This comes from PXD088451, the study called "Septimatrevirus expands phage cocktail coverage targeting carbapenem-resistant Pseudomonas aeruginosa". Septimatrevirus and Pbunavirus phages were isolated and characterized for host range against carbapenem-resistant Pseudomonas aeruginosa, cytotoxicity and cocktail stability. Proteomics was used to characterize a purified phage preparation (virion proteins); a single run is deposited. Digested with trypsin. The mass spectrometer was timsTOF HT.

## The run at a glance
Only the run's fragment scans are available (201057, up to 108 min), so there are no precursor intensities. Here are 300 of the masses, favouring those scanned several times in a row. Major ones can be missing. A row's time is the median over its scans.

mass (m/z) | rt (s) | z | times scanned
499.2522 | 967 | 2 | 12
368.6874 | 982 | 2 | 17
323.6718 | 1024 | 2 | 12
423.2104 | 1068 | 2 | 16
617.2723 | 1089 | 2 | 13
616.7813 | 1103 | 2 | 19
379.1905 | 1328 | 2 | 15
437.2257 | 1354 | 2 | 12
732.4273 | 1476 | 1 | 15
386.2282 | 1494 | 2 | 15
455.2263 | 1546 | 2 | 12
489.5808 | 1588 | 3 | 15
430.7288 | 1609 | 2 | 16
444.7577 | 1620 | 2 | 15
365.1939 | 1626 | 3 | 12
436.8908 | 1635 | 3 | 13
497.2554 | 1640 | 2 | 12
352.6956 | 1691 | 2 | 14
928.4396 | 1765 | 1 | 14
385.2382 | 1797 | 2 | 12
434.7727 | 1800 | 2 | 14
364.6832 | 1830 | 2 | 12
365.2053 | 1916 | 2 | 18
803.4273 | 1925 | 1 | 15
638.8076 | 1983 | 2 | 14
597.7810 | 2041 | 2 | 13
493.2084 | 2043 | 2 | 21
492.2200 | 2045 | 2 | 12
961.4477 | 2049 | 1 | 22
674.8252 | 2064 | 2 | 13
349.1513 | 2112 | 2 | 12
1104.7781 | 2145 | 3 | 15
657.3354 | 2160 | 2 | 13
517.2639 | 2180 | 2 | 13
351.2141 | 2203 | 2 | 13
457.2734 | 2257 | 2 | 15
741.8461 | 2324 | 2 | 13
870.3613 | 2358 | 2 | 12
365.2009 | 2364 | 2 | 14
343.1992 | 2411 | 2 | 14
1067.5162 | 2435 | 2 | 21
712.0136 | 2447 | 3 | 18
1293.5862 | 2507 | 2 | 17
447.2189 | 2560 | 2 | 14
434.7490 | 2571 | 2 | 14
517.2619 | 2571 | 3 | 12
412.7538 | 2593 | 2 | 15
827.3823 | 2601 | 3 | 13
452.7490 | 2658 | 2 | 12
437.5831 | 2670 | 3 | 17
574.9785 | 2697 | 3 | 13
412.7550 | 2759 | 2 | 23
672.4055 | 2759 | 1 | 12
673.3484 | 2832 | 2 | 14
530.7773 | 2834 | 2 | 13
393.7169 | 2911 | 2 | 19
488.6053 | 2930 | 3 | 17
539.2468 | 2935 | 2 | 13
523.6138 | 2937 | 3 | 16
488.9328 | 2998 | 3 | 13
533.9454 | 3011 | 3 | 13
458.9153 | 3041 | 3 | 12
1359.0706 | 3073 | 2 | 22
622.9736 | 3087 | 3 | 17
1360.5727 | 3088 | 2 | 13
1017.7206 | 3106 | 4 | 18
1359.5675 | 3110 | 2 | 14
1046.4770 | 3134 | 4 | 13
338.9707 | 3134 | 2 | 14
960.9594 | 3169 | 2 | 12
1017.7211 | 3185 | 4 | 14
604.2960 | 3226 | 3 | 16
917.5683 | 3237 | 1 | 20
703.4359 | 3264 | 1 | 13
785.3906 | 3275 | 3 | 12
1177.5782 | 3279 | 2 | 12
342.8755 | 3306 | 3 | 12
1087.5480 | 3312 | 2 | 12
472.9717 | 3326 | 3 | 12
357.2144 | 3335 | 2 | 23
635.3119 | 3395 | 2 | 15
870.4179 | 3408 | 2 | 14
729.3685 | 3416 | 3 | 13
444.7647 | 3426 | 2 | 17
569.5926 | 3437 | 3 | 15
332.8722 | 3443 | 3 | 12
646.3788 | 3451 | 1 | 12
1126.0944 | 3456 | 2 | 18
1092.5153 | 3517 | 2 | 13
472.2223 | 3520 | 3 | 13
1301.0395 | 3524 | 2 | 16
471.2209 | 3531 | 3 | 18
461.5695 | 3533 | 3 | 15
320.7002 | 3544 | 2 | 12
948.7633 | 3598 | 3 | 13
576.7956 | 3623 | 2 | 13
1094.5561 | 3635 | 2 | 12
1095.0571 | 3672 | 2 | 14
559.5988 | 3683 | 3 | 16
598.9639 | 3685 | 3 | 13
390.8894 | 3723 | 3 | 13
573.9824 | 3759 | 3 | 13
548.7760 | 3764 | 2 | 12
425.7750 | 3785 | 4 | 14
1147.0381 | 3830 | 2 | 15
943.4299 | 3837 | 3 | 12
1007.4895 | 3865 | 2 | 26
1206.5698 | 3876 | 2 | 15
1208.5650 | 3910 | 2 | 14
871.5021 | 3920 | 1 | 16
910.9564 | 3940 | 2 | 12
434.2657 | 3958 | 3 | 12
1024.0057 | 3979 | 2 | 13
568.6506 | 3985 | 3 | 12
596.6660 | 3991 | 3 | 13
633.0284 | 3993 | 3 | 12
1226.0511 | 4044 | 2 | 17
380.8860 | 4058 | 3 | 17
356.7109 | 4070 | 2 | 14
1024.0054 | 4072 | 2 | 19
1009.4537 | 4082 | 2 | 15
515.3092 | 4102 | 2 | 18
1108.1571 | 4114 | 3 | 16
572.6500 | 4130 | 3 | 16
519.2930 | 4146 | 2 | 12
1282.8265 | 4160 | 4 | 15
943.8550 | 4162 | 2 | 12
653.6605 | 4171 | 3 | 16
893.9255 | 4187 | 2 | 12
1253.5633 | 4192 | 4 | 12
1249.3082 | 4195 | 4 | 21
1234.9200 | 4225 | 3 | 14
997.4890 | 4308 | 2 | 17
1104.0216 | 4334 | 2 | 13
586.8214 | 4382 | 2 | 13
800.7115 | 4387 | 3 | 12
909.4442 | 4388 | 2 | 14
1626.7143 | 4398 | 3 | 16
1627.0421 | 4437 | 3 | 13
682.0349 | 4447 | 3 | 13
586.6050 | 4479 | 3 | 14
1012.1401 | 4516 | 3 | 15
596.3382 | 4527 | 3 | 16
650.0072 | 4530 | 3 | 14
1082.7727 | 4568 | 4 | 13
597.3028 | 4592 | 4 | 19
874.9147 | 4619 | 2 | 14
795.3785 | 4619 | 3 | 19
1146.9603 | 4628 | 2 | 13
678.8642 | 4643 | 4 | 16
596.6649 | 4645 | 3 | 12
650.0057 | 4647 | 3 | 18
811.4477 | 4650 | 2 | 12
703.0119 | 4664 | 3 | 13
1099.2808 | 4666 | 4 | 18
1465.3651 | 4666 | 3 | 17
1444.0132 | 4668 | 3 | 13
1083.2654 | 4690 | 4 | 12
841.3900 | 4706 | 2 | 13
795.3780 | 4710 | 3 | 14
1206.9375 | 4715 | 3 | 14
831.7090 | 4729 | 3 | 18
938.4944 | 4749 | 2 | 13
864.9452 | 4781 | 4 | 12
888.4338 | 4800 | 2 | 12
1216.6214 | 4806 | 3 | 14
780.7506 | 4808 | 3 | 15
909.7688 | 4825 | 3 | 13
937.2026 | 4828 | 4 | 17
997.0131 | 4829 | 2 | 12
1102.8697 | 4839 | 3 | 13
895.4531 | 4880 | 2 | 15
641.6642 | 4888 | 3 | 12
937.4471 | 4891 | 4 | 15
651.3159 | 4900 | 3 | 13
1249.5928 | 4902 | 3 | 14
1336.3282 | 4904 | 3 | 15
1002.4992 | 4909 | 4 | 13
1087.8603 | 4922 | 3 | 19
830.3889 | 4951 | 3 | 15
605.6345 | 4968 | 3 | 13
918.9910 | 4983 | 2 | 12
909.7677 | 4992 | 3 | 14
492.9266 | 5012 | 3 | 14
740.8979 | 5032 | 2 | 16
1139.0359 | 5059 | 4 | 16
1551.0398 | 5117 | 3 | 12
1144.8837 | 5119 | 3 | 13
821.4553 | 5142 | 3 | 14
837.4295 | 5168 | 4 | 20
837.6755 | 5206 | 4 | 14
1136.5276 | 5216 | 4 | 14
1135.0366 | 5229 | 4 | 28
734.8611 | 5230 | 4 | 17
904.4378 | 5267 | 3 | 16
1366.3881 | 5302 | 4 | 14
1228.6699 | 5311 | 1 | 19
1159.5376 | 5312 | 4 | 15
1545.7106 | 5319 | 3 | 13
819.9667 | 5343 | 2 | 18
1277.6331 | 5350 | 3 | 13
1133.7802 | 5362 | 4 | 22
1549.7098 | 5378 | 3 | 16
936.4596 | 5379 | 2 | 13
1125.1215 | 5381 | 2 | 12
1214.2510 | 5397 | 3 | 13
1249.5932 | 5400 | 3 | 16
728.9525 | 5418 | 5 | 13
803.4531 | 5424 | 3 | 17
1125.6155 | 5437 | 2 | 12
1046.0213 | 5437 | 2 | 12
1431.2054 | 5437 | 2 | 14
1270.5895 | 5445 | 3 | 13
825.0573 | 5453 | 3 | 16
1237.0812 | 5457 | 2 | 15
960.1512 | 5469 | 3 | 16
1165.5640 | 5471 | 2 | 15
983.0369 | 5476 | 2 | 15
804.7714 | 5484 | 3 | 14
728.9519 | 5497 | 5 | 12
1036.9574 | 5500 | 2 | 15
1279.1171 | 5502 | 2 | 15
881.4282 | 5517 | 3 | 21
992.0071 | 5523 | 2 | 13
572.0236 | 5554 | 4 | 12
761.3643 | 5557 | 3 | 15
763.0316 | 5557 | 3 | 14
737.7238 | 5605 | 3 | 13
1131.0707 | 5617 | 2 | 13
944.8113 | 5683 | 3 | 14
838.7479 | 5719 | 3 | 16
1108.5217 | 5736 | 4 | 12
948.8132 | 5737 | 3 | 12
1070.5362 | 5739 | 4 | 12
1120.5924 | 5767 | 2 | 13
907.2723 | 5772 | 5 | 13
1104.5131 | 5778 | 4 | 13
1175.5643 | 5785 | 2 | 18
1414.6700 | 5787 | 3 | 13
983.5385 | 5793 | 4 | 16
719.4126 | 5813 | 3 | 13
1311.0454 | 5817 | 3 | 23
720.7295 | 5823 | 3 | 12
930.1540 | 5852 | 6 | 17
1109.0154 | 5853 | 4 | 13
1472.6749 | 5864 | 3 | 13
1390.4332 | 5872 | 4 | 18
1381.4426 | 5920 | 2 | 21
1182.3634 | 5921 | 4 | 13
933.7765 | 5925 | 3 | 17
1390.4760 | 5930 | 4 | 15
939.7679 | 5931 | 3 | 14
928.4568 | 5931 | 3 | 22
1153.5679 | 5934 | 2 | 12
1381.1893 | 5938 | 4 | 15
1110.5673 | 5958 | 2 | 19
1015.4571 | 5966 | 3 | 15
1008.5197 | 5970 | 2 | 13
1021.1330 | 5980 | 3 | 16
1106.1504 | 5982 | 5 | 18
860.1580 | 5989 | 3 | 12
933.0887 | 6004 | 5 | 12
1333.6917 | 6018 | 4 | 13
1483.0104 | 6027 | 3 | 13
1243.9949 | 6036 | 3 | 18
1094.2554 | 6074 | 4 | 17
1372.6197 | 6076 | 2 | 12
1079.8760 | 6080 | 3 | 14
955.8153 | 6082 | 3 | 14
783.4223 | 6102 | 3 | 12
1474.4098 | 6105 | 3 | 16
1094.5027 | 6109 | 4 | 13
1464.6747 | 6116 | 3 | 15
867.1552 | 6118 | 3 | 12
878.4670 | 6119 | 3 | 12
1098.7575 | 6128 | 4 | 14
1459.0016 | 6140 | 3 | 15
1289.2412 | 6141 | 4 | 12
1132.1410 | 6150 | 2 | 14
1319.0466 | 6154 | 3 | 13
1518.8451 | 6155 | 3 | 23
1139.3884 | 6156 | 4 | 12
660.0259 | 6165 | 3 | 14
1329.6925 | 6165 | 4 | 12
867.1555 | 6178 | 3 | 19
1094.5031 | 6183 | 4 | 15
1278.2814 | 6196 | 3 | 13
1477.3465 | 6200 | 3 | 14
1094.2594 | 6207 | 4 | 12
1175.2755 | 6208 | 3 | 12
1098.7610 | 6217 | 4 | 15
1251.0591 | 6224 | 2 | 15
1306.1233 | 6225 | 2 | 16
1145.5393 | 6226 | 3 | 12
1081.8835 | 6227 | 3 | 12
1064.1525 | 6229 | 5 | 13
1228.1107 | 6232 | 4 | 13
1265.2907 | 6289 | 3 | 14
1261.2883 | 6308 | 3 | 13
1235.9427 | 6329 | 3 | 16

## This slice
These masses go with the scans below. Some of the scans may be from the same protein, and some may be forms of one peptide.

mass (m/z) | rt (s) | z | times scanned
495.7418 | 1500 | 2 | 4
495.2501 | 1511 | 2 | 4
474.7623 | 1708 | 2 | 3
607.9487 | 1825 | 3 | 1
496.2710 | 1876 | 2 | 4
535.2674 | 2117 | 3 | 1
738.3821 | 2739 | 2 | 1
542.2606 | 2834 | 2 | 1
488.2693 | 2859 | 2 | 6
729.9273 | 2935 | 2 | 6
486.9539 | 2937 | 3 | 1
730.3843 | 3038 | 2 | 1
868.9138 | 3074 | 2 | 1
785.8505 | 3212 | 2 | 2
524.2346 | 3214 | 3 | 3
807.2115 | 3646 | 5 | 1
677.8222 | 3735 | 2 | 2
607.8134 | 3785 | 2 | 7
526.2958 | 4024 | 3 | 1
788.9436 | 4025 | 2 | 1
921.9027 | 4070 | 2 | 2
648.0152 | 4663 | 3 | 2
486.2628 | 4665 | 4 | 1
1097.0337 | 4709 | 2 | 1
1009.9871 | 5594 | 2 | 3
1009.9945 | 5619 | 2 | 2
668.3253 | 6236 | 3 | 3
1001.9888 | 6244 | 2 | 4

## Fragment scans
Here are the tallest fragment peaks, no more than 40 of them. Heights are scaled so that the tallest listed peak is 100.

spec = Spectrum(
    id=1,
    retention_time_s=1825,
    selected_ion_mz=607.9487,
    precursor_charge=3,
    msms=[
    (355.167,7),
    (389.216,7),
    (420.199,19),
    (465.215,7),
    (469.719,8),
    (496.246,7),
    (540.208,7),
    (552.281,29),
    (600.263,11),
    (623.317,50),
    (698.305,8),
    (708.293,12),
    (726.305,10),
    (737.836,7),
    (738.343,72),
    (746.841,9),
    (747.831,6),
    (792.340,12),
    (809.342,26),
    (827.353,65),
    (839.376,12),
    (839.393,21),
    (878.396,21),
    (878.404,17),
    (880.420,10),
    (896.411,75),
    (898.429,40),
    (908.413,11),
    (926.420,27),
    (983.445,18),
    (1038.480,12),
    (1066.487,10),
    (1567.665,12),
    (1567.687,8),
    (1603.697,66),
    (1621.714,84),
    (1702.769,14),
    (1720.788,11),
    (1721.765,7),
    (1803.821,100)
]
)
Interpreted peaks: 389.216 y3 +NQK, 552.281 y4 +Y, 623.317 y5 +A, 738.343 y6 +D, 839.393 y7 +T, 420.199 y7(2+), 896.411 y8 +G, 746.841 y14(2+), 1621.714 y15 +E, 1720.788 y16 +V, 827.353 b8, 926.420 b9 +V, 983.445 b10 +G, 600.263 b12(2+) +TD, 878.404 y8-H2O, 737.836 y14-H2O(2+), 1603.697 y15-H2O, 1702.769 y16-H2O, 809.342 b8-H2O, 908.413 b9-H2O, 1066.487 b11-H2O, 898.429 a9
Candidate: TVEGHTDSVGTDAYNQK
Probability correct: 99%

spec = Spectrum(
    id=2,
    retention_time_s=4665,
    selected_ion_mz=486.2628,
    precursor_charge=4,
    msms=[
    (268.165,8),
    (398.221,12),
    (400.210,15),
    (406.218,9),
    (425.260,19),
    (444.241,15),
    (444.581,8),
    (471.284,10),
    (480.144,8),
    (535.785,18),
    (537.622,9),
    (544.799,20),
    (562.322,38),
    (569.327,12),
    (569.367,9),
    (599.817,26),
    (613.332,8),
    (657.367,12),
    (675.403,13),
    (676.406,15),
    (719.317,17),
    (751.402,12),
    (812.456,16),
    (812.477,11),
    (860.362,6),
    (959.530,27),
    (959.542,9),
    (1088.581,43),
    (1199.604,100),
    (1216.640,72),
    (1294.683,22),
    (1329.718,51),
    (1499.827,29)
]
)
Interpreted peaks: 425.260 y3 +HIR, 562.322 y4 +H, 675.403 y5 +I, 812.456 y6 +H, 959.530 y7 +F, 1088.581 y8 +E, 544.799 y8(2+), 1216.640 y9 +Q, 406.218 y9(3+), 1329.718 y10 +L, 1499.827 y12 +GL, 398.221 y6-NH3(2+), 535.785 y8-H2O(2+), 1199.604 y9-NH3, 599.817 y9-H2O(2+)
Candidate: EALEGLLQEFHIHHIR
Probability correct: 99%

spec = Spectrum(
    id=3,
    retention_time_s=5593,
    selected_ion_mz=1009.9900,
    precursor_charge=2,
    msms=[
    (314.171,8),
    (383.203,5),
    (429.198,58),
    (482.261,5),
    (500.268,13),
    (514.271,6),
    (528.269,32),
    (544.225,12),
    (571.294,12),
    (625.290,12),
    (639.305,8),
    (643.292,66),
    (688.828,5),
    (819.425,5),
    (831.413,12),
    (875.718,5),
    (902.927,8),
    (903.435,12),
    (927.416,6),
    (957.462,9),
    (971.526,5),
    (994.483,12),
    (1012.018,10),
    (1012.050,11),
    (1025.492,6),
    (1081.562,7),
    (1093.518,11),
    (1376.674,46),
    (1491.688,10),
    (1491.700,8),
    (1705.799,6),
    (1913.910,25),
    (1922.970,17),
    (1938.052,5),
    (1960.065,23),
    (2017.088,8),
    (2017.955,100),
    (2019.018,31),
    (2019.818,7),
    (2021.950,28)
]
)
Interpreted peaks: 514.271 y4, 571.294 y5 +G, 831.413 y7 +M(ox)I, 994.483 y8 +Y, 1093.518 y9 +V, 1376.674 y11 +PW, 688.828 y11(2+), 1491.700 y12 +D, 1705.799 y14 +DV, 902.927 y15(2+) +V, 314.171 b3 +VDV, 429.198 b4 +D, 528.269 b5 +V, 643.292 b6 +D, 1025.492 b9 +PWV, 625.290 b6-H2O, 500.268 a5, 903.435 y15(2+) isotope
Candidate: VDVDVDPWVYM(ox)IGFGYK
Probability correct: 99%

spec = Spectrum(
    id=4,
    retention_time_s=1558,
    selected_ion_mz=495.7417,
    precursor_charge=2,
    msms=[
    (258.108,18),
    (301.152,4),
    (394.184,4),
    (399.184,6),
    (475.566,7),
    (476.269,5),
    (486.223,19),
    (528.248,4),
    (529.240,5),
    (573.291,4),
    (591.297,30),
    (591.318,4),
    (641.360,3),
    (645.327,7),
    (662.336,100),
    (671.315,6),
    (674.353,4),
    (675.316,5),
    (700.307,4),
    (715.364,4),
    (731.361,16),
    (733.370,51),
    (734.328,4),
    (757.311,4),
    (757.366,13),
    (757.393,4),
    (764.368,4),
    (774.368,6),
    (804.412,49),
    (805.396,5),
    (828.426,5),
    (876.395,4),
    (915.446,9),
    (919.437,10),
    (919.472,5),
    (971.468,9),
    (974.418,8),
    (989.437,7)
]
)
Interpreted peaks: 476.269 y4, 591.297 y5 +N(deam), 662.336 y6 +A, 733.370 y7 +A, 804.412 y8 +A, 919.437 y9 +D, 258.108 b3 +ADA, 573.291 y5-H2O, 715.364 y7-H2O
Candidate: ADAAAN(deam)DTLK
Probability correct: 99%

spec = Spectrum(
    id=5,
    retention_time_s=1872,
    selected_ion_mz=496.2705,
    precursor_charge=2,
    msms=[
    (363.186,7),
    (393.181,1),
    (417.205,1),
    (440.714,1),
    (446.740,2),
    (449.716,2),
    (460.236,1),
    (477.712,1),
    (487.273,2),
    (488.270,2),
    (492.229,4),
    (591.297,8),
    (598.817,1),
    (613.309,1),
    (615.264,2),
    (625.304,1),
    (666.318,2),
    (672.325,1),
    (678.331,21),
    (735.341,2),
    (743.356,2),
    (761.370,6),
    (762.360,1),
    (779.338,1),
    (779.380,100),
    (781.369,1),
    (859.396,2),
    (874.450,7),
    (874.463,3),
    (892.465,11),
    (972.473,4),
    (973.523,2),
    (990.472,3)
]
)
Interpreted peaks: 363.186 y3 +TDK, 492.229 y4 +E, 591.297 y5 +V, 678.331 y6 +S, 779.380 y7 +T, 892.465 y8 +I, 446.740 y8(2+), 761.370 y7-H2O, 762.360 y7-NH3, 874.450 y8-H2O, 487.273 precursor-H2O(2+)
Candidate: VITSVETDK
Probability correct: 99%

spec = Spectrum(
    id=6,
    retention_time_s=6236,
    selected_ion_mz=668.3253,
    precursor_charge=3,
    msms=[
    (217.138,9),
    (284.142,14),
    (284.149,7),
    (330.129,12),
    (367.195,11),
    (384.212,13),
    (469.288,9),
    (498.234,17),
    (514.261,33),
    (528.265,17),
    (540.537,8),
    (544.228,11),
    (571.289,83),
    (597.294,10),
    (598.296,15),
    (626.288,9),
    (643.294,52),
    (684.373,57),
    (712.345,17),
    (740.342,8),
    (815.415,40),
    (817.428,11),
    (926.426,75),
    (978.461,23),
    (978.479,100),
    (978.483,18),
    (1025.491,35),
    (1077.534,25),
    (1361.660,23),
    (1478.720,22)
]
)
Against scan 3, the neutral mass is about 16.01 Da lighter. The peaks in common include that scan's b5, b6, b9, y4 and y5. Shifted by that mass: that scan's y7 to 815.415, y8 to 978.479.
Interpreted peaks: 367.195 y3 +GYK, 514.261 y4 +F, 571.289 y5 +G, 684.373 y6 +I, 815.415 y7 +M, 978.479 y8 +Y, 1077.534 y9 +V, 528.265 b5, 643.294 b6 +D, 740.342 b7 +P, 926.426 b8 +W, 1025.491 b9 +V, 330.129 int. DVD, 498.234 int. VDPW
Candidate: VDVDVDPWVYMIGFGYK
Probability correct: 99%

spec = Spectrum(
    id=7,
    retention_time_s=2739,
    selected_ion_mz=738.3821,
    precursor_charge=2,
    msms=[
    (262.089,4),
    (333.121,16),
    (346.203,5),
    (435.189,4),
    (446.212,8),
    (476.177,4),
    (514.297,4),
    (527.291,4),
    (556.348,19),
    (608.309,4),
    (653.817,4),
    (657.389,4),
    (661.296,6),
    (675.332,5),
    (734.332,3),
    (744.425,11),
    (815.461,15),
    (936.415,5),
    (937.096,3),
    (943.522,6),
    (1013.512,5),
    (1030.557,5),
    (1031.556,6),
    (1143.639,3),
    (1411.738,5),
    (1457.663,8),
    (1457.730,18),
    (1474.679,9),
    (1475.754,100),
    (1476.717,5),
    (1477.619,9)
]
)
Interpreted peaks: 346.203 y3 +AQK, 556.348 y5 +PL, 657.389 y6 +T, 744.425 y7 +S, 815.461 y8 +A, 943.522 y9 +Q, 1030.557 y10 +S, 1143.639 y11 +L, 262.089 b2 +M(ox)N, 333.121 b3 +A, 446.212 b4 +L, 661.296 b6 +SQ, 1013.512 y10-NH3, 1475.754 precursor, 1031.556 y10 isotope
Candidate: M(ox)NALSQASTPLAQK
Probability correct: 99%

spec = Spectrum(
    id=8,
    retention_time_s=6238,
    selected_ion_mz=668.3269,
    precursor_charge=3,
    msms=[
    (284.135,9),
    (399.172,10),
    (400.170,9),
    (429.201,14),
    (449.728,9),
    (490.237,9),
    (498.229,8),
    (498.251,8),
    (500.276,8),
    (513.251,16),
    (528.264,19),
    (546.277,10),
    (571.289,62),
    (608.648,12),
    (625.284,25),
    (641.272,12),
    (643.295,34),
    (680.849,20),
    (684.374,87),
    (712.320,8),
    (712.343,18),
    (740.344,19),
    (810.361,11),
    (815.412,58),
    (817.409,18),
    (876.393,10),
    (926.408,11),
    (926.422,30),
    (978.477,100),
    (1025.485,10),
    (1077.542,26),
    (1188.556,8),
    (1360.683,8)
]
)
Same precursor as scan 6 and at about the same time. Shared peaks include that scan's b7, b8, b9, y5, y6, y7, y8 and y9.
Interpreted peaks: 571.289 y5, 684.374 y6 +I, 815.412 y7 +M, 978.477 y8 +Y, 1077.542 y9 +V, 1360.683 y11 +PW, 680.849 y11(2+), 429.201 b4, 528.264 b5 +V, 643.295 b6 +D, 740.344 b7 +P, 926.422 b8 +W, 1025.485 b9 +V, 1188.556 b10 +Y, 625.284 b6-H2O
Candidate: VDVDVDPWVYMIGFGYK
Probability correct: 99%

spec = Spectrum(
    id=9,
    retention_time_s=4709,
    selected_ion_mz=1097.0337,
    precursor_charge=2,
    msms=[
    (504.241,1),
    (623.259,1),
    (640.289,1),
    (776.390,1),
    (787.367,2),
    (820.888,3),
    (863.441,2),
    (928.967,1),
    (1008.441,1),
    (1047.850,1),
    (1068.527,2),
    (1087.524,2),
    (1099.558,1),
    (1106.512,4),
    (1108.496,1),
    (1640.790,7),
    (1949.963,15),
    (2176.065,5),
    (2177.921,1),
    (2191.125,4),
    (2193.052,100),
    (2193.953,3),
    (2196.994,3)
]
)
Interpreted peaks: 776.390 y7, 1087.524 y10 +PVD, 1949.963 y18, 640.289 b6, 787.367 b7 +F, 1106.512 b10 +YGV, 623.259 b6-NH3, 2193.052 precursor
Candidate: NEPGELFYGVPVDSLSGEQR
Probability correct: 90%

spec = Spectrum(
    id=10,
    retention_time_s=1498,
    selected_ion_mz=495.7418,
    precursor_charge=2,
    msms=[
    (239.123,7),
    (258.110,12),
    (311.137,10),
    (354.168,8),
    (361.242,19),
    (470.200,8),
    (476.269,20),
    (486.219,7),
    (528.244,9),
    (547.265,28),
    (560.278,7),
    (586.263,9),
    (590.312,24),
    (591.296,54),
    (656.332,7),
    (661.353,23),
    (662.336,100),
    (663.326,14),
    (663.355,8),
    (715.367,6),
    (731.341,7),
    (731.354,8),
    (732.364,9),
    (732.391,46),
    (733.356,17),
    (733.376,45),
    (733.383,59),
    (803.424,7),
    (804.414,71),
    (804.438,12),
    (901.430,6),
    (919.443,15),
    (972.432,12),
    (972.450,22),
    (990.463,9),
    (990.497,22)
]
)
The same precursor as scan 4. Shared peaks include scan 4's b3, y4, y5, y6, y7, y8 and y9.
Interpreted peaks: 361.242 y3 +TLK, 476.269 y4 +D, 591.296 y5 +N(deam), 662.336 y6 +A, 733.376 y7 +A, 804.414 y8 +A, 919.443 y9 +D, 258.110 b3 +ADA, 715.367 y7-H2O, 901.430 y9-H2O, 311.137 b4-H2O
Candidate: ADAAAN(deam)DTLK
Probability correct: 98%

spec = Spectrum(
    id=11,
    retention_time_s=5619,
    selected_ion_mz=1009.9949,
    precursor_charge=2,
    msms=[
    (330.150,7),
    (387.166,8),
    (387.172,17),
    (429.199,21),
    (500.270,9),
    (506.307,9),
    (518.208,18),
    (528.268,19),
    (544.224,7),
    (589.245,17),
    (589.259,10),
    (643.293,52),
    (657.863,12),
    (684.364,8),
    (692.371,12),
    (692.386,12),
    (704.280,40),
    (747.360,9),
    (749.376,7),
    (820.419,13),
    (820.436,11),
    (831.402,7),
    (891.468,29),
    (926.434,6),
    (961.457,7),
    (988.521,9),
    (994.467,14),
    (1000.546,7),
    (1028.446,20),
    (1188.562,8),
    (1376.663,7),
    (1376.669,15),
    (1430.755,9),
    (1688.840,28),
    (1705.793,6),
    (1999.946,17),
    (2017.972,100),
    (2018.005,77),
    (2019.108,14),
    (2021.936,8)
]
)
The same precursor as scan 3 and at about the same time. Recurring here: scan 3's b4, b5, b6, y7, y8, y11 and y14.
Interpreted peaks: 684.364 y6, 831.402 y7 +M(ox), 994.467 y8 +Y, 1376.669 y11 +PWV, 1705.793 y14 +DVD, 429.199 b4, 528.268 b5 +V, 643.293 b6 +D, 926.434 b8 +PW, 1188.562 b10 +VY, 500.270 a5
Candidate: VDVDVDPWVYM(ox)IGFGYK
Probability correct: 90%

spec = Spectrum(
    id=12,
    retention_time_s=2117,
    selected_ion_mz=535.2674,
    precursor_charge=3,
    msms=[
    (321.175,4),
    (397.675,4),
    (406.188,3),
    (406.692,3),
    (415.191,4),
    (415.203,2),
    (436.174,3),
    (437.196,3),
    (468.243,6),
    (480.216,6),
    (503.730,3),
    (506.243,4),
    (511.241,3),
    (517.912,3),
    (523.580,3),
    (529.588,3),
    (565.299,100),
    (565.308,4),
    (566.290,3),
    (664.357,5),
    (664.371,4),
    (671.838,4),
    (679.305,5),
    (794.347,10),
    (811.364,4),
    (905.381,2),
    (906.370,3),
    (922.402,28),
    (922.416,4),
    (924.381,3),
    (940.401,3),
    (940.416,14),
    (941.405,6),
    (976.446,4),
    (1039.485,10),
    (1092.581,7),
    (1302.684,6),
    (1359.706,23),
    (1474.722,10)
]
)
Interpreted peaks: 321.175 y3 +SSK, 468.243 y4 +F, 565.299 y5 +P, 664.371 y6 +V, 1302.684 y12, 1359.706 y13 +G, 1474.722 y14 +D, 940.416 b9, 1039.485 b10 +V, 671.838 y13-NH3(2+), 794.347 b8-H2O, 397.675 b8-H2O(2+), 922.402 b9-H2O, 511.241 b10-H2O(2+), 529.588 precursor-NH3(3+)
Candidate: EDGPNKGNQVPFSSK
Probability correct: 99%

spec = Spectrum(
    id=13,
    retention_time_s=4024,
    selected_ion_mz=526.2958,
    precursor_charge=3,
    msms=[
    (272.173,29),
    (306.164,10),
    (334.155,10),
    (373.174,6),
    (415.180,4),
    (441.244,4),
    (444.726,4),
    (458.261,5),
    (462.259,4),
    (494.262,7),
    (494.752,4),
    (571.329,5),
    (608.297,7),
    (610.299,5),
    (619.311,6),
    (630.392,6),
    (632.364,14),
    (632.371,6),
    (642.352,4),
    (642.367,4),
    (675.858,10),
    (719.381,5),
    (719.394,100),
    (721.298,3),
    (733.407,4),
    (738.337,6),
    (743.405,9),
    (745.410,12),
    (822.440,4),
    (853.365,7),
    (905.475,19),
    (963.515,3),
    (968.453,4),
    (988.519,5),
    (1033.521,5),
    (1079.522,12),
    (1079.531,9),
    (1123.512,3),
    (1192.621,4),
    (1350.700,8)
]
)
Interpreted peaks: 272.173 y2 +PR, 571.329 y5 +ALD, 642.352 y6 +A, 743.405 y7 +T, 619.311 y11(2+), 1350.700 y12 +L, 675.858 y12(2+), 610.299 y11-H2O(2+)
Candidate: ILLLDEHTAALDPR
Probability correct: 90%
Further peaks fit a co-eluting peptide: FWSGIDLSK (2+, m/z 526.78): 334.155 b2, 462.259 y4, 632.364 y6, 719.394 y7, 905.475 y8

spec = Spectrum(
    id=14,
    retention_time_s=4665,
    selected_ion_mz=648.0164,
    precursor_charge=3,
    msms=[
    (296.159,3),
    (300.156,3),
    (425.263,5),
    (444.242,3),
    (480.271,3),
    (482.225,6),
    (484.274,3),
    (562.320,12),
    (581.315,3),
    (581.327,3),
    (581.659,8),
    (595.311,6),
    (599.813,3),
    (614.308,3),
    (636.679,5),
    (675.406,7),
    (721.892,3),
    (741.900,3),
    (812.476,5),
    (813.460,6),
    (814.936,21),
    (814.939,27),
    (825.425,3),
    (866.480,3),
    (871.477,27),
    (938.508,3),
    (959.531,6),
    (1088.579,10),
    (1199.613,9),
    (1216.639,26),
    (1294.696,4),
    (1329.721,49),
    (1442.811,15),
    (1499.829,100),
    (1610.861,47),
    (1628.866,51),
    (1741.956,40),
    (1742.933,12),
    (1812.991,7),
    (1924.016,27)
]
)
The same neutral mass as scan 2, in a different charge state and at about the same time. Shared peaks include that scan's y3, y4, y5, y7, y8, y9, y10 and y12.
Interpreted peaks: 425.263 y3 +HIR, 562.320 y4 +H, 675.406 y5 +I, 812.476 y6 +H, 959.531 y7 +F, 480.271 y7(2+), 1088.579 y8 +E, 1216.639 y9 +Q, 1329.721 y10 +L, 1442.811 y11 +L, 1499.829 y12 +G, 1628.866 y13 +E, 814.936 y13(2+), 1741.956 y14 +L, 871.477 y14(2+), 581.327 y14(3+), 1812.991 y15 +A, 1199.613 y9-NH3, 599.813 y9-H2O(2+), 741.900 y12-NH3(2+), 1610.861 y13-H2O, 296.159 b3-H2O, 482.225 b5-H2O, 595.311 b6-H2O, 300.156 int. LEG
Candidate: EALEGLLQEFHIHHIR
Probability correct: 99%

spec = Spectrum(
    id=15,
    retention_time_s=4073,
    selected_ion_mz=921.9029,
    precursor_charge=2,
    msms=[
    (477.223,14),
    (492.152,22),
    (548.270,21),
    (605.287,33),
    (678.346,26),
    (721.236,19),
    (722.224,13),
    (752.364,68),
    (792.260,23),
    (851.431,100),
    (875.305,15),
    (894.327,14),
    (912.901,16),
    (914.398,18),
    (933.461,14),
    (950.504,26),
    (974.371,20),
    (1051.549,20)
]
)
Interpreted peaks: 477.223 y5, 548.270 y6 +A, 605.287 y7 +G, 752.364 y8 +F, 851.431 y9 +V, 950.504 y10 +V, 1051.549 y11 +T, 492.152 b4, 721.236 b6 +ND, 792.260 b7 +A, 933.461 y10-NH3, 875.305 b8-H2O, 974.371 b9-H2O, 912.901 precursor-H2O(2+)
Candidate: (pyro)-QC(cam)GYNDATVVFGAADGSK
Probability correct: 99%

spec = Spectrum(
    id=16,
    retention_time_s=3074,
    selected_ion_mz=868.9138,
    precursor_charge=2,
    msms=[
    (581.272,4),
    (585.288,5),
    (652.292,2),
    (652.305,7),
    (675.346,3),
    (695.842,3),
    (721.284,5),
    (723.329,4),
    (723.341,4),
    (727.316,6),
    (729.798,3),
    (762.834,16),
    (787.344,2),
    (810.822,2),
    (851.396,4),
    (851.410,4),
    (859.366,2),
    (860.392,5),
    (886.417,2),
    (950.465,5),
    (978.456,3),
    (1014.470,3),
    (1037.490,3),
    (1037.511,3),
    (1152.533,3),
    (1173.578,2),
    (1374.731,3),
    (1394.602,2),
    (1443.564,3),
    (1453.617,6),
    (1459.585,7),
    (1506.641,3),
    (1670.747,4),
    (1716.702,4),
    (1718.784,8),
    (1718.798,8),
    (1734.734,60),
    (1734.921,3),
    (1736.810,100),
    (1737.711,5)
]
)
Interpreted peaks: 581.272 y5, 652.305 y6 +A, 723.341 y7 +A, 851.396 y8 +Q, 950.465 y9 +V, 1037.511 y10 +S, 1152.533 y11 +N(deam), 1453.617 y14 +GDE, 727.316 y14(2+), 762.834 y15(2+) +A, 585.288 b6, 787.344 b8 +N(deam)S, 886.417 b9 +V, 1014.470 b10 +Q, 1506.641 y15-H2O, 860.392 precursor-NH3(2+), 1736.810 precursor
Candidate: VLAGDEN(deam)SVQAADSFGR
Probability correct: 98%

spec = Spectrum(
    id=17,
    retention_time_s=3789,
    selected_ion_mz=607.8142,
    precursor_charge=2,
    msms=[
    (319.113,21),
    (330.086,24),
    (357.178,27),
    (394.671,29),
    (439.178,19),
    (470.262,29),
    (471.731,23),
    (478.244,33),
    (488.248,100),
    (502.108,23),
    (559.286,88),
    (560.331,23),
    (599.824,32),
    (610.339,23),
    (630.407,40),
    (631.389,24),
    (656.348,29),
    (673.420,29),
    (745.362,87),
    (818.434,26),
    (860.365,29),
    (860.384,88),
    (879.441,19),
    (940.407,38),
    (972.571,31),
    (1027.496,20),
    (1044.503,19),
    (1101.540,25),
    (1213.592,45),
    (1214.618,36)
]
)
Interpreted peaks: 488.248 y4, 559.286 y5 +A, 745.362 y6 +W, 860.384 y7 +D, 1044.503 y9 +AL, 1101.540 y10 +G, 470.262 b5, 656.348 b6 +W, 478.244 y8-H2O(2+), 1027.496 y9-NH3, 1214.618 precursor, 357.178 int. GALD
Candidate: IGALDWAPESR
Probability correct: 99%

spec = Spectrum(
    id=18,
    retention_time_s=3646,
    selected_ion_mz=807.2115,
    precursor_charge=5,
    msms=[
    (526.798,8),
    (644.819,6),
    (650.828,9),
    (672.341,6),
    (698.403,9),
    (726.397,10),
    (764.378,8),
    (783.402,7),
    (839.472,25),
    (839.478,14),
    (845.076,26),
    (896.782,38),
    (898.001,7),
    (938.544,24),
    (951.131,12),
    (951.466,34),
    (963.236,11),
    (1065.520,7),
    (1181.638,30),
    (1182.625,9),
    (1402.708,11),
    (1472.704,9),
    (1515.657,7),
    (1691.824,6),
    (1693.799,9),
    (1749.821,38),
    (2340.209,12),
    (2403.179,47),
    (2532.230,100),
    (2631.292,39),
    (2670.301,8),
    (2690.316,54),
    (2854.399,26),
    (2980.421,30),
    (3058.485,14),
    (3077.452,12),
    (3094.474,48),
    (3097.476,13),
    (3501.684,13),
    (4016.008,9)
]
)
Interpreted peaks: 672.341 y13(2+), 1472.704 y14 +E, 1749.821 y17 +GYG, 2403.179 y24, 2532.230 y25 +E, 2631.292 y26 +V, 896.782 y27(3+) +G, 951.131 y28(3+) +Y, 2980.421 y29 +E, 3094.474 y30 +N, 726.397 b7, 839.472 b8 +L, 938.544 b9 +V, 526.798 b10(2+) +N, 1181.638 b11 +E, 2340.209 b23, 951.466 y19-H2O(2+), 2670.301 y27-H2O, 3077.452 y30-NH3
Candidate: ANAVRDVLVNEYGVEGGRVNAVGYGESRPVADNATAEGR
Probability correct: 90%

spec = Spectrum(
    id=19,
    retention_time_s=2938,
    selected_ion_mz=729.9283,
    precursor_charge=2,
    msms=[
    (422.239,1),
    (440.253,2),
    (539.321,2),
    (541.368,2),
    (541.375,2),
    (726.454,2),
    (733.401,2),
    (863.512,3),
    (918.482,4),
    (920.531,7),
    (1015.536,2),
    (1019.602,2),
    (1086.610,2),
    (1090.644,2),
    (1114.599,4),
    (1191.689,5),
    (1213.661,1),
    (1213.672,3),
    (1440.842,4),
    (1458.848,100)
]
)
Interpreted peaks: 541.368 y5, 726.454 y7 +GQ, 863.512 y8 +H, 920.531 y9 +G, 1019.602 y10 +V, 1090.644 y11 +A, 1191.689 y12 +T, 440.253 b5, 539.321 b6 +V, 733.401 b8 +GH, 918.482 b10 +GQ, 1015.536 b11 +P, 1114.599 b12 +V, 1213.672 b13 +V, 422.239 b5-H2O, 1086.610 a12, 1458.848 precursor
Candidate: GPLTAVGHGQPVVVK
Probability correct: 99%

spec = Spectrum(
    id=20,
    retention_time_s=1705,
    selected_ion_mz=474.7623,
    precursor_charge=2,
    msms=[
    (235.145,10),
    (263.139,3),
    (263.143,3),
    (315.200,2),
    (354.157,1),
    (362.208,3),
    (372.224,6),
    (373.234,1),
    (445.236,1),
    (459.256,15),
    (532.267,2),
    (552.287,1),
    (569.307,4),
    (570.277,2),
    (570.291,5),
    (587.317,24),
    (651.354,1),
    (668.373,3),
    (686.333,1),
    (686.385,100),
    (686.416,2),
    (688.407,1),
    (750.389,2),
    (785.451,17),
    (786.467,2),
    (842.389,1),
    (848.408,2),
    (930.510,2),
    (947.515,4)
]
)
Interpreted peaks: 315.200 y3 +PAK, 372.224 y4 +G, 459.256 y5 +S, 587.317 y6 +Q, 686.385 y7 +V, 785.451 y8 +V, 263.139 b2 +YV, 362.208 b3 +V, 569.307 y6-H2O, 570.291 y6-NH3, 668.373 y7-H2O, 235.145 a2
Candidate: YVVQSGPAK
Probability correct: 99%

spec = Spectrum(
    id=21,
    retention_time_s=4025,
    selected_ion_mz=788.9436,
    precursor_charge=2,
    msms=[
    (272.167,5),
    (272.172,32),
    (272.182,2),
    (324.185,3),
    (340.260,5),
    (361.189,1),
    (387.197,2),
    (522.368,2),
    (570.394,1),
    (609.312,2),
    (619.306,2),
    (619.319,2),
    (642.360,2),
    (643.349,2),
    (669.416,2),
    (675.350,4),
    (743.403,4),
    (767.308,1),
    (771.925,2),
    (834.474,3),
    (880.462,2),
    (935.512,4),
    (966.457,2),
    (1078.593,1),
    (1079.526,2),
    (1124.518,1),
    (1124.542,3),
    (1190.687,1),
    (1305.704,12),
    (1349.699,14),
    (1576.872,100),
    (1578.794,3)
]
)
Same neutral mass as scan 13, in a different charge state and at about the same time. The peaks in common include that scan's y2, y6, y7 and y11(2+).
Interpreted peaks: 272.172 y2 +PR, 387.197 y3 +D, 642.360 y6 +AAL, 743.403 y7 +T, 880.462 y8 +H, 1124.542 y10 +DE, 619.306 y11(2+) +L, 340.260 b3 +ILL, 834.474 b7, 935.512 b8 +T, 1190.687 b11 +AAL, 1305.704 b12 +D, 1576.872 precursor
Candidate: ILLLDEHTAALDPR
Probability correct: 99%

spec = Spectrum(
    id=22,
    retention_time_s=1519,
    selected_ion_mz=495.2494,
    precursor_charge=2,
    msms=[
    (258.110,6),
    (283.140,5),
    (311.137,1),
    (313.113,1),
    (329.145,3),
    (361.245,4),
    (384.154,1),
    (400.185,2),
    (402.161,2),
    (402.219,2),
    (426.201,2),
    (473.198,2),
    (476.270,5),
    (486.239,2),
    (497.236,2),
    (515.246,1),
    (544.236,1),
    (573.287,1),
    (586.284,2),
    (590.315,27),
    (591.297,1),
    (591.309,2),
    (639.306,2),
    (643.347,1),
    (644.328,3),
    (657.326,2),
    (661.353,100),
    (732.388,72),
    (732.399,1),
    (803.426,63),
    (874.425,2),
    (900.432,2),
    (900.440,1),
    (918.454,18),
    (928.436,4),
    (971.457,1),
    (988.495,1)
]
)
Against scan 4, this peptide measures about 0.98 Da lighter. The peaks in common include scan 4's b3 and y4. Moved by the same mass: that scan's y5 to 590.315, y6 to 661.353, y7 to 732.388, y8 to 803.426, y9 to 918.454.
Interpreted peaks: 361.245 y3 +TLK, 476.270 y4 +D, 590.315 y5 +N, 661.353 y6 +A, 732.388 y7 +A, 803.426 y8 +A, 402.219 y8(2+), 918.454 y9 +D, 258.110 b3 +ADA, 329.145 b4 +A, 400.185 b5 +A, 573.287 y5-NH3, 643.347 y6-H2O, 644.328 y6-NH3, 900.440 y9-H2O, 311.137 b4-H2O, 486.239 precursor-H2O(2+), 402.161 int. ANDT
Candidate: ADAAANDTLK
Probability correct: 99%

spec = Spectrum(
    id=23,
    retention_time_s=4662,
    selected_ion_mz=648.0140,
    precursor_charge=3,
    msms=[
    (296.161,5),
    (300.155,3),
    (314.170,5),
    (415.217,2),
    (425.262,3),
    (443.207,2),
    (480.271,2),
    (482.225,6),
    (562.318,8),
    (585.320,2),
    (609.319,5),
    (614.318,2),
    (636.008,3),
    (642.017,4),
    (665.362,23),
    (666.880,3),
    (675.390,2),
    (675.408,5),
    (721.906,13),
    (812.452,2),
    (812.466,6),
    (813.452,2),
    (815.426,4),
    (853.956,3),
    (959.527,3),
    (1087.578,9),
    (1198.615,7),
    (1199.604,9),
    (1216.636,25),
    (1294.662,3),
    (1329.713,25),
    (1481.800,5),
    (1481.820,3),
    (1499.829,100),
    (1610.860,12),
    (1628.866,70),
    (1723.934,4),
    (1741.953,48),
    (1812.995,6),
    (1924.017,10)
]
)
The same neutral mass as scan 2, at another charge and at about the same time. Recurring here: scan 2's y3, y4, y5, y6, y7, y9, y10 and y12.
Interpreted peaks: 425.262 y3 +HIR, 562.318 y4 +H, 675.408 y5 +I, 812.466 y6 +H, 959.527 y7 +F, 480.271 y7(2+), 1216.636 y9 +QE, 1329.713 y10 +L, 665.362 y10(2+), 721.906 y11(2+) +L, 1499.829 y12 +G, 1628.866 y13 +E, 1741.953 y14 +L, 1812.995 y15 +A, 314.170 b3 +EAL, 443.207 b4 +E, 1198.615 y9-H2O, 1199.604 y9-NH3, 1481.820 y12-H2O, 1610.860 y13-H2O, 1723.934 y14-H2O, 296.161 b3-H2O, 482.225 b5-H2O, 415.217 a4, 642.017 precursor-H2O(3+), 300.155 int. LEG
Candidate: EALEGLLQEFHIHHIR
Probability correct: 99%

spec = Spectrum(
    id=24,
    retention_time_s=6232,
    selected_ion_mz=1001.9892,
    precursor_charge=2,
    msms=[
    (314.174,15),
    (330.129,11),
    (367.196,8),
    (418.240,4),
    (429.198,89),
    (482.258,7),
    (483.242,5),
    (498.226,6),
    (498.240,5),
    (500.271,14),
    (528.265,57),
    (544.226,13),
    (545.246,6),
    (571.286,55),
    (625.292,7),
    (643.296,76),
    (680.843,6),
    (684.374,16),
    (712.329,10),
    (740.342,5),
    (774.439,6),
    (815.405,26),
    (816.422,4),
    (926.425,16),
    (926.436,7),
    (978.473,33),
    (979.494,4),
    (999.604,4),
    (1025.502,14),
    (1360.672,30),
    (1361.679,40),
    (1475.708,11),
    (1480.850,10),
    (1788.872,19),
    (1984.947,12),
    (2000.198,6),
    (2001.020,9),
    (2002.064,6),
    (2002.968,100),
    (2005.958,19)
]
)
The same neutral mass as scan 8, at another charge and at about the same time. The peaks in common include that scan's b8, b9, y5, y6, y7, y8, y11 and y11(2+).
Interpreted peaks: 367.196 y3 +GYK, 571.286 y5 +GF, 684.374 y6 +I, 815.405 y7 +M, 978.473 y8 +Y, 1360.672 y11 +PWV, 680.843 y11(2+), 1475.708 y12 +D, 1788.872 y15 +VDV, 314.174 b3 +VDV, 429.198 b4 +D, 528.265 b5 +V, 643.296 b6 +D, 740.342 b7 +P, 926.425 b8 +W, 1025.502 b9 +V, 625.292 b6-H2O, 500.271 a5, 2002.968 precursor, 330.129 int. DVD, 1361.679 y11 isotope
Candidate: VDVDVDPWVYMIGFGYK
Probability correct: 99%

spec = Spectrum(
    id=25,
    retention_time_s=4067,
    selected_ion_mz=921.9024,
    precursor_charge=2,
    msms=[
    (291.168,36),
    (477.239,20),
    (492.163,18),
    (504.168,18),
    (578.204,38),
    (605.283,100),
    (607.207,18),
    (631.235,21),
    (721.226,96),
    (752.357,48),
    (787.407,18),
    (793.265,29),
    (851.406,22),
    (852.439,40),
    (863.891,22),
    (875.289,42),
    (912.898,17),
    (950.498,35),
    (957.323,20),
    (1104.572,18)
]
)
Same precursor as scan 15 and at about the same time. Recurring here: that scan's b4, b6, y7, y8 and y10.
Interpreted peaks: 291.168 y3 +GSK, 477.239 y5 +AD, 605.283 y7 +GA, 752.357 y8 +F, 950.498 y10 +VV, 492.163 b4, 721.226 b6 +ND, 1104.572 y12-H2O, 875.289 b8-H2O, 912.898 precursor-H2O(2+)
Candidate: (pyro)-QC(cam)GYNDATVVFGAADGSK
Probability correct: 90%

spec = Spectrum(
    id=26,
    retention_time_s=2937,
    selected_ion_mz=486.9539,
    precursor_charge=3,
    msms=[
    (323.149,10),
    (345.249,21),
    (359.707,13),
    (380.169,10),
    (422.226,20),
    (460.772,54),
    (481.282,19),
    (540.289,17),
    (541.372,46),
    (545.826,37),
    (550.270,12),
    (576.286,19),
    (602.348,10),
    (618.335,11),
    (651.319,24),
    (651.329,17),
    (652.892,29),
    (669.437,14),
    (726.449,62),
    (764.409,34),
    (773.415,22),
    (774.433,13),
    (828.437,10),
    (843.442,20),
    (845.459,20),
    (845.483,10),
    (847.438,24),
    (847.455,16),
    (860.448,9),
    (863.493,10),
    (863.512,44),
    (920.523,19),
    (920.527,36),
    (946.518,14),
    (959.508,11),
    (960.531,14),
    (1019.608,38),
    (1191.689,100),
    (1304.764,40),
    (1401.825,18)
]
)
The same neutral mass as scan 19, at another charge and at about the same time. Recurring here: that scan's y5, y7, y8, y9, y10 and y12.
Interpreted peaks: 345.249 y3 +VVK, 541.372 y5 +PV, 669.437 y6 +Q, 726.449 y7 +G, 863.512 y8 +H, 920.527 y9 +G, 460.772 y9(2+), 1019.608 y10 +V, 545.826 y11(2+) +A, 1191.689 y12 +T, 1304.764 y13 +L, 652.892 y13(2+), 1401.825 y14 +P, 481.282 precursor-NH3(3+), 323.149 int. HGQ, 380.169 int. GHGQ
Candidate: GPLTAVGHGQPVVVK
Probability correct: 99%

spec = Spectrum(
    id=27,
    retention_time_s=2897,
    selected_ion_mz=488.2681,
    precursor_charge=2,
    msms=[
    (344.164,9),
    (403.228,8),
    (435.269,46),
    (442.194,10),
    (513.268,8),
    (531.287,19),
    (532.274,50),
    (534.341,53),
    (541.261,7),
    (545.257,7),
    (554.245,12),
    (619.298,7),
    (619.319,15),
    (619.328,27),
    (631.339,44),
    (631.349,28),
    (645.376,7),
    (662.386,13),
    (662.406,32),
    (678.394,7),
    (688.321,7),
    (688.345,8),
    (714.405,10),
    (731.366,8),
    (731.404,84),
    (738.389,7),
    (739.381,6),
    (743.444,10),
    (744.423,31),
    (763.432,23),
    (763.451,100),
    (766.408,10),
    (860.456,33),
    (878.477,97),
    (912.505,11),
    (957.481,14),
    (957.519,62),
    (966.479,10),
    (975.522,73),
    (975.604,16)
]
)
Interpreted peaks: 435.269 y3 +FIR, 534.341 y4 +V, 662.406 y5 +Q, 763.451 y6 +T, 878.477 y7 +D, 442.194 b4, 541.261 b5 +V, 688.321 b6 +F, 645.376 y5-NH3, 860.456 y7-H2O, 513.268 a5, 975.522 precursor
Candidate: PDTQVFIR
Probability correct: 99%

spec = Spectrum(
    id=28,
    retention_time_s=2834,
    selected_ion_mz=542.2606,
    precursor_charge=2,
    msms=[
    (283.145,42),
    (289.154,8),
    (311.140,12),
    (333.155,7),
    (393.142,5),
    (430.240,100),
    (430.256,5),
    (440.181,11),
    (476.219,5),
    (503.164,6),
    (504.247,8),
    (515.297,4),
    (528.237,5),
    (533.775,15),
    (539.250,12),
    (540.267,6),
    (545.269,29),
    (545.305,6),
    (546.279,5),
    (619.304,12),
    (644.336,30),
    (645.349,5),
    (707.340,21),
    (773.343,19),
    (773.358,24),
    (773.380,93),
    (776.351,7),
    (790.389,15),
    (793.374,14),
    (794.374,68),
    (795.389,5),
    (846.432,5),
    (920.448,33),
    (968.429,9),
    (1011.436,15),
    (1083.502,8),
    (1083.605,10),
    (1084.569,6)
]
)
Interpreted peaks: 430.240 y4, 545.269 y5 +D, 644.336 y6 +V, 773.380 y7 +E, 920.448 y8 +F, 311.140 b2 +YF, 440.181 b3 +E, 539.250 b4 +V, 528.237 y5-NH3, 283.145 a2
Candidate: YFEVDPGTR
Probability correct: 99%

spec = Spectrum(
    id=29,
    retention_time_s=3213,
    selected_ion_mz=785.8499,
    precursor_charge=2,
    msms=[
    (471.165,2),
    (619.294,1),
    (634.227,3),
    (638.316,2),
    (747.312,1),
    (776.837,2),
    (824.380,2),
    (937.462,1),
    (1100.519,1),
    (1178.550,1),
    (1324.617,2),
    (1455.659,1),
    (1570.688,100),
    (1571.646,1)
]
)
Interpreted peaks: 638.316 y5, 824.380 y7 +AD, 937.462 y8 +I, 1100.519 y9 +Y, 619.294 y10(2+) +H, 1324.617 y11 +S, 1455.659 y12 +M, 471.165 b4, 634.227 b5 +Y, 747.312 b6 +I, 776.837 precursor-H2O(2+), 1570.688 precursor
Candidate: DMSHYIADQSFEK
Probability correct: 99%

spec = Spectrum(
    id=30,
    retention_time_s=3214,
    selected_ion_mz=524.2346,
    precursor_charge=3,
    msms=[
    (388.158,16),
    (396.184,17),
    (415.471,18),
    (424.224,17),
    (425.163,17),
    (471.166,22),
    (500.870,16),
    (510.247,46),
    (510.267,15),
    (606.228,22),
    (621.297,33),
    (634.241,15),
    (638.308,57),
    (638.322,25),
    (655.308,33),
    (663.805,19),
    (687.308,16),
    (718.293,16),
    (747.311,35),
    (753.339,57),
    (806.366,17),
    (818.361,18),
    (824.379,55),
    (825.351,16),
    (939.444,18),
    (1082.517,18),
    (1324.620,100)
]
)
The same neutral mass as scan 29, at another charge and at about the same time. Shared peaks include scan 29's b4, b5, b6, y5, y7 and y11.
Interpreted peaks: 510.247 y4, 638.308 y5 +Q, 753.339 y6 +D, 824.379 y7 +A, 1324.620 y11, 471.166 b4, 634.241 b5 +Y, 747.311 b6 +I, 818.361 b7 +A, 621.297 y5-NH3, 806.366 y7-H2O, 1082.517 y9-H2O
Candidate: DMSHYIADQSFEK
Probability correct: 99%

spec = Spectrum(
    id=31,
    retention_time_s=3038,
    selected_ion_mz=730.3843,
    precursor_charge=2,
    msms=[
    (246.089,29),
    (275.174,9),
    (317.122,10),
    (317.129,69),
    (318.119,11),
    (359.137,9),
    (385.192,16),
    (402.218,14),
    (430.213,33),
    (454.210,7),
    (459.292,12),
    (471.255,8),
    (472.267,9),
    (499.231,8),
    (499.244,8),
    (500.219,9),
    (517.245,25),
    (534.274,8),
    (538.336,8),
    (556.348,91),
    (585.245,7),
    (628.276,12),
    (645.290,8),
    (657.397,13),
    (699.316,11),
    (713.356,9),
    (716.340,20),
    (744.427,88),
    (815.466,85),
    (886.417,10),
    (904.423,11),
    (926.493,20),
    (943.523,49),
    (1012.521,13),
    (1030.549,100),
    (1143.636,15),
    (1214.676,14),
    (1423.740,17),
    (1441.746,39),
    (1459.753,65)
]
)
Against scan 7, this peptide measures about 16.00 Da lighter. Recurring here: that scan's y5, y6, y7, y8, y9, y10 and y11. Moved by the same mass: scan 7's b2 to 246.089, b3 to 317.129, b4 to 430.213.
Interpreted peaks: 275.174 y2 +QK, 459.292 y4 +LA, 556.348 y5 +P, 657.397 y6 +T, 744.427 y7 +S, 815.466 y8 +A, 943.523 y9 +Q, 472.267 y9(2+), 1030.549 y10 +S, 1143.636 y11 +L, 1214.676 y12 +A, 246.089 b2 +MN, 317.129 b3 +A, 430.213 b4 +L, 517.245 b5 +S, 716.340 b7 +QA, 904.423 b9 +ST, 926.493 y9-NH3, 499.231 b5-H2O, 500.219 b5-NH3, 628.276 b6-NH3, 699.316 b7-NH3, 886.417 b9-H2O, 402.218 a4, 1459.753 precursor
Candidate: MNALSQASTPLAQK
Probability correct: 99%

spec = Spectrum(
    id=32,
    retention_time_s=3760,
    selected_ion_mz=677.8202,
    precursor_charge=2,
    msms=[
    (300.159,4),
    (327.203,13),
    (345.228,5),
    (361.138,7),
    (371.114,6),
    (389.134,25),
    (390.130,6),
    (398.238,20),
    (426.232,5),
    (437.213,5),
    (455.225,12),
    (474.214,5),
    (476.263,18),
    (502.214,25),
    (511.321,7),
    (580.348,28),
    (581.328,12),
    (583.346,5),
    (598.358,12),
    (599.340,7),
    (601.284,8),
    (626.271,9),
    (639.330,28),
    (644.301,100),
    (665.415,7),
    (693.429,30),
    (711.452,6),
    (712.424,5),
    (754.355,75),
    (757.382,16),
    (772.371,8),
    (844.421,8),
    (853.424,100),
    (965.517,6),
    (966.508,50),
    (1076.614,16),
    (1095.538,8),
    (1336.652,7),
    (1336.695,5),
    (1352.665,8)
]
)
Interpreted peaks: 345.228 y3 +VAR, 476.263 y4 +M, 639.330 y5 +Y, 754.355 y6 +D, 853.424 y7 +V, 966.508 y8 +I, 1095.538 y9 +E, 389.134 b4, 502.214 b5 +I, 601.284 b6 +V, 371.114 b4-H2O, 361.138 a4
Candidate: SDGEIVDYMVAR
Probability correct: 99%

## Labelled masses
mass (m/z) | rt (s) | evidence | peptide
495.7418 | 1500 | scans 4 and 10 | ADAAAN(deam)DTLK
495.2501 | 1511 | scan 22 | ADAAANDTLK
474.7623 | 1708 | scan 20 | YVVQSGPAK
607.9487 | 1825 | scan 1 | TVEGHTDSVGTDAYNQK
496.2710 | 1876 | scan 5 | VITSVETDK
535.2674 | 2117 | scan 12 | EDGPNKGNQVPFSSK
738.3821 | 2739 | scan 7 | M(ox)NALSQASTPLAQK
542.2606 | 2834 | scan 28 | YFEVDPGTR
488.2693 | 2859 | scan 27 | PDTQVFIR
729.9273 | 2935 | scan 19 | GPLTAVGHGQPVVVK
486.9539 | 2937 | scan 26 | GPLTAVGHGQPVVVK
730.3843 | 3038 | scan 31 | MNALSQASTPLAQK
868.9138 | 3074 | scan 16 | VLAGDEN(deam)SVQAADSFGR
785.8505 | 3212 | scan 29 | DMSHYIADQSFEK
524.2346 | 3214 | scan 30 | DMSHYIADQSFEK
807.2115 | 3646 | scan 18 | ANAVRDVLVNEYGVEGGRVNAVGYGESRPVADNATAEGR
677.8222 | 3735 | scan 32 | SDGEIVDYMVAR
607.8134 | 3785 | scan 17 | IGALDWAPESR
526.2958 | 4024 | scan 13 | ILLLDEHTAALDPR
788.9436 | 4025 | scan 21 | ILLLDEHTAALDPR
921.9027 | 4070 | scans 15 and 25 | (pyro)-QC(cam)GYNDATVVFGAADGSK
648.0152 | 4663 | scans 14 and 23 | EALEGLLQEFHIHHIR
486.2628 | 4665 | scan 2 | EALEGLLQEFHIHHIR
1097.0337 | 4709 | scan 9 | NEPGELFYGVPVDSLSGEQR
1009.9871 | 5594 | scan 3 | VDVDVDPWVYM(ox)IGFGYK
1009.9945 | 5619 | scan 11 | VDVDVDPWVYM(ox)IGFGYK
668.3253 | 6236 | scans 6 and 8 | VDVDVDPWVYMIGFGYK
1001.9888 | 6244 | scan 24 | VDVDVDPWVYMIGFGYK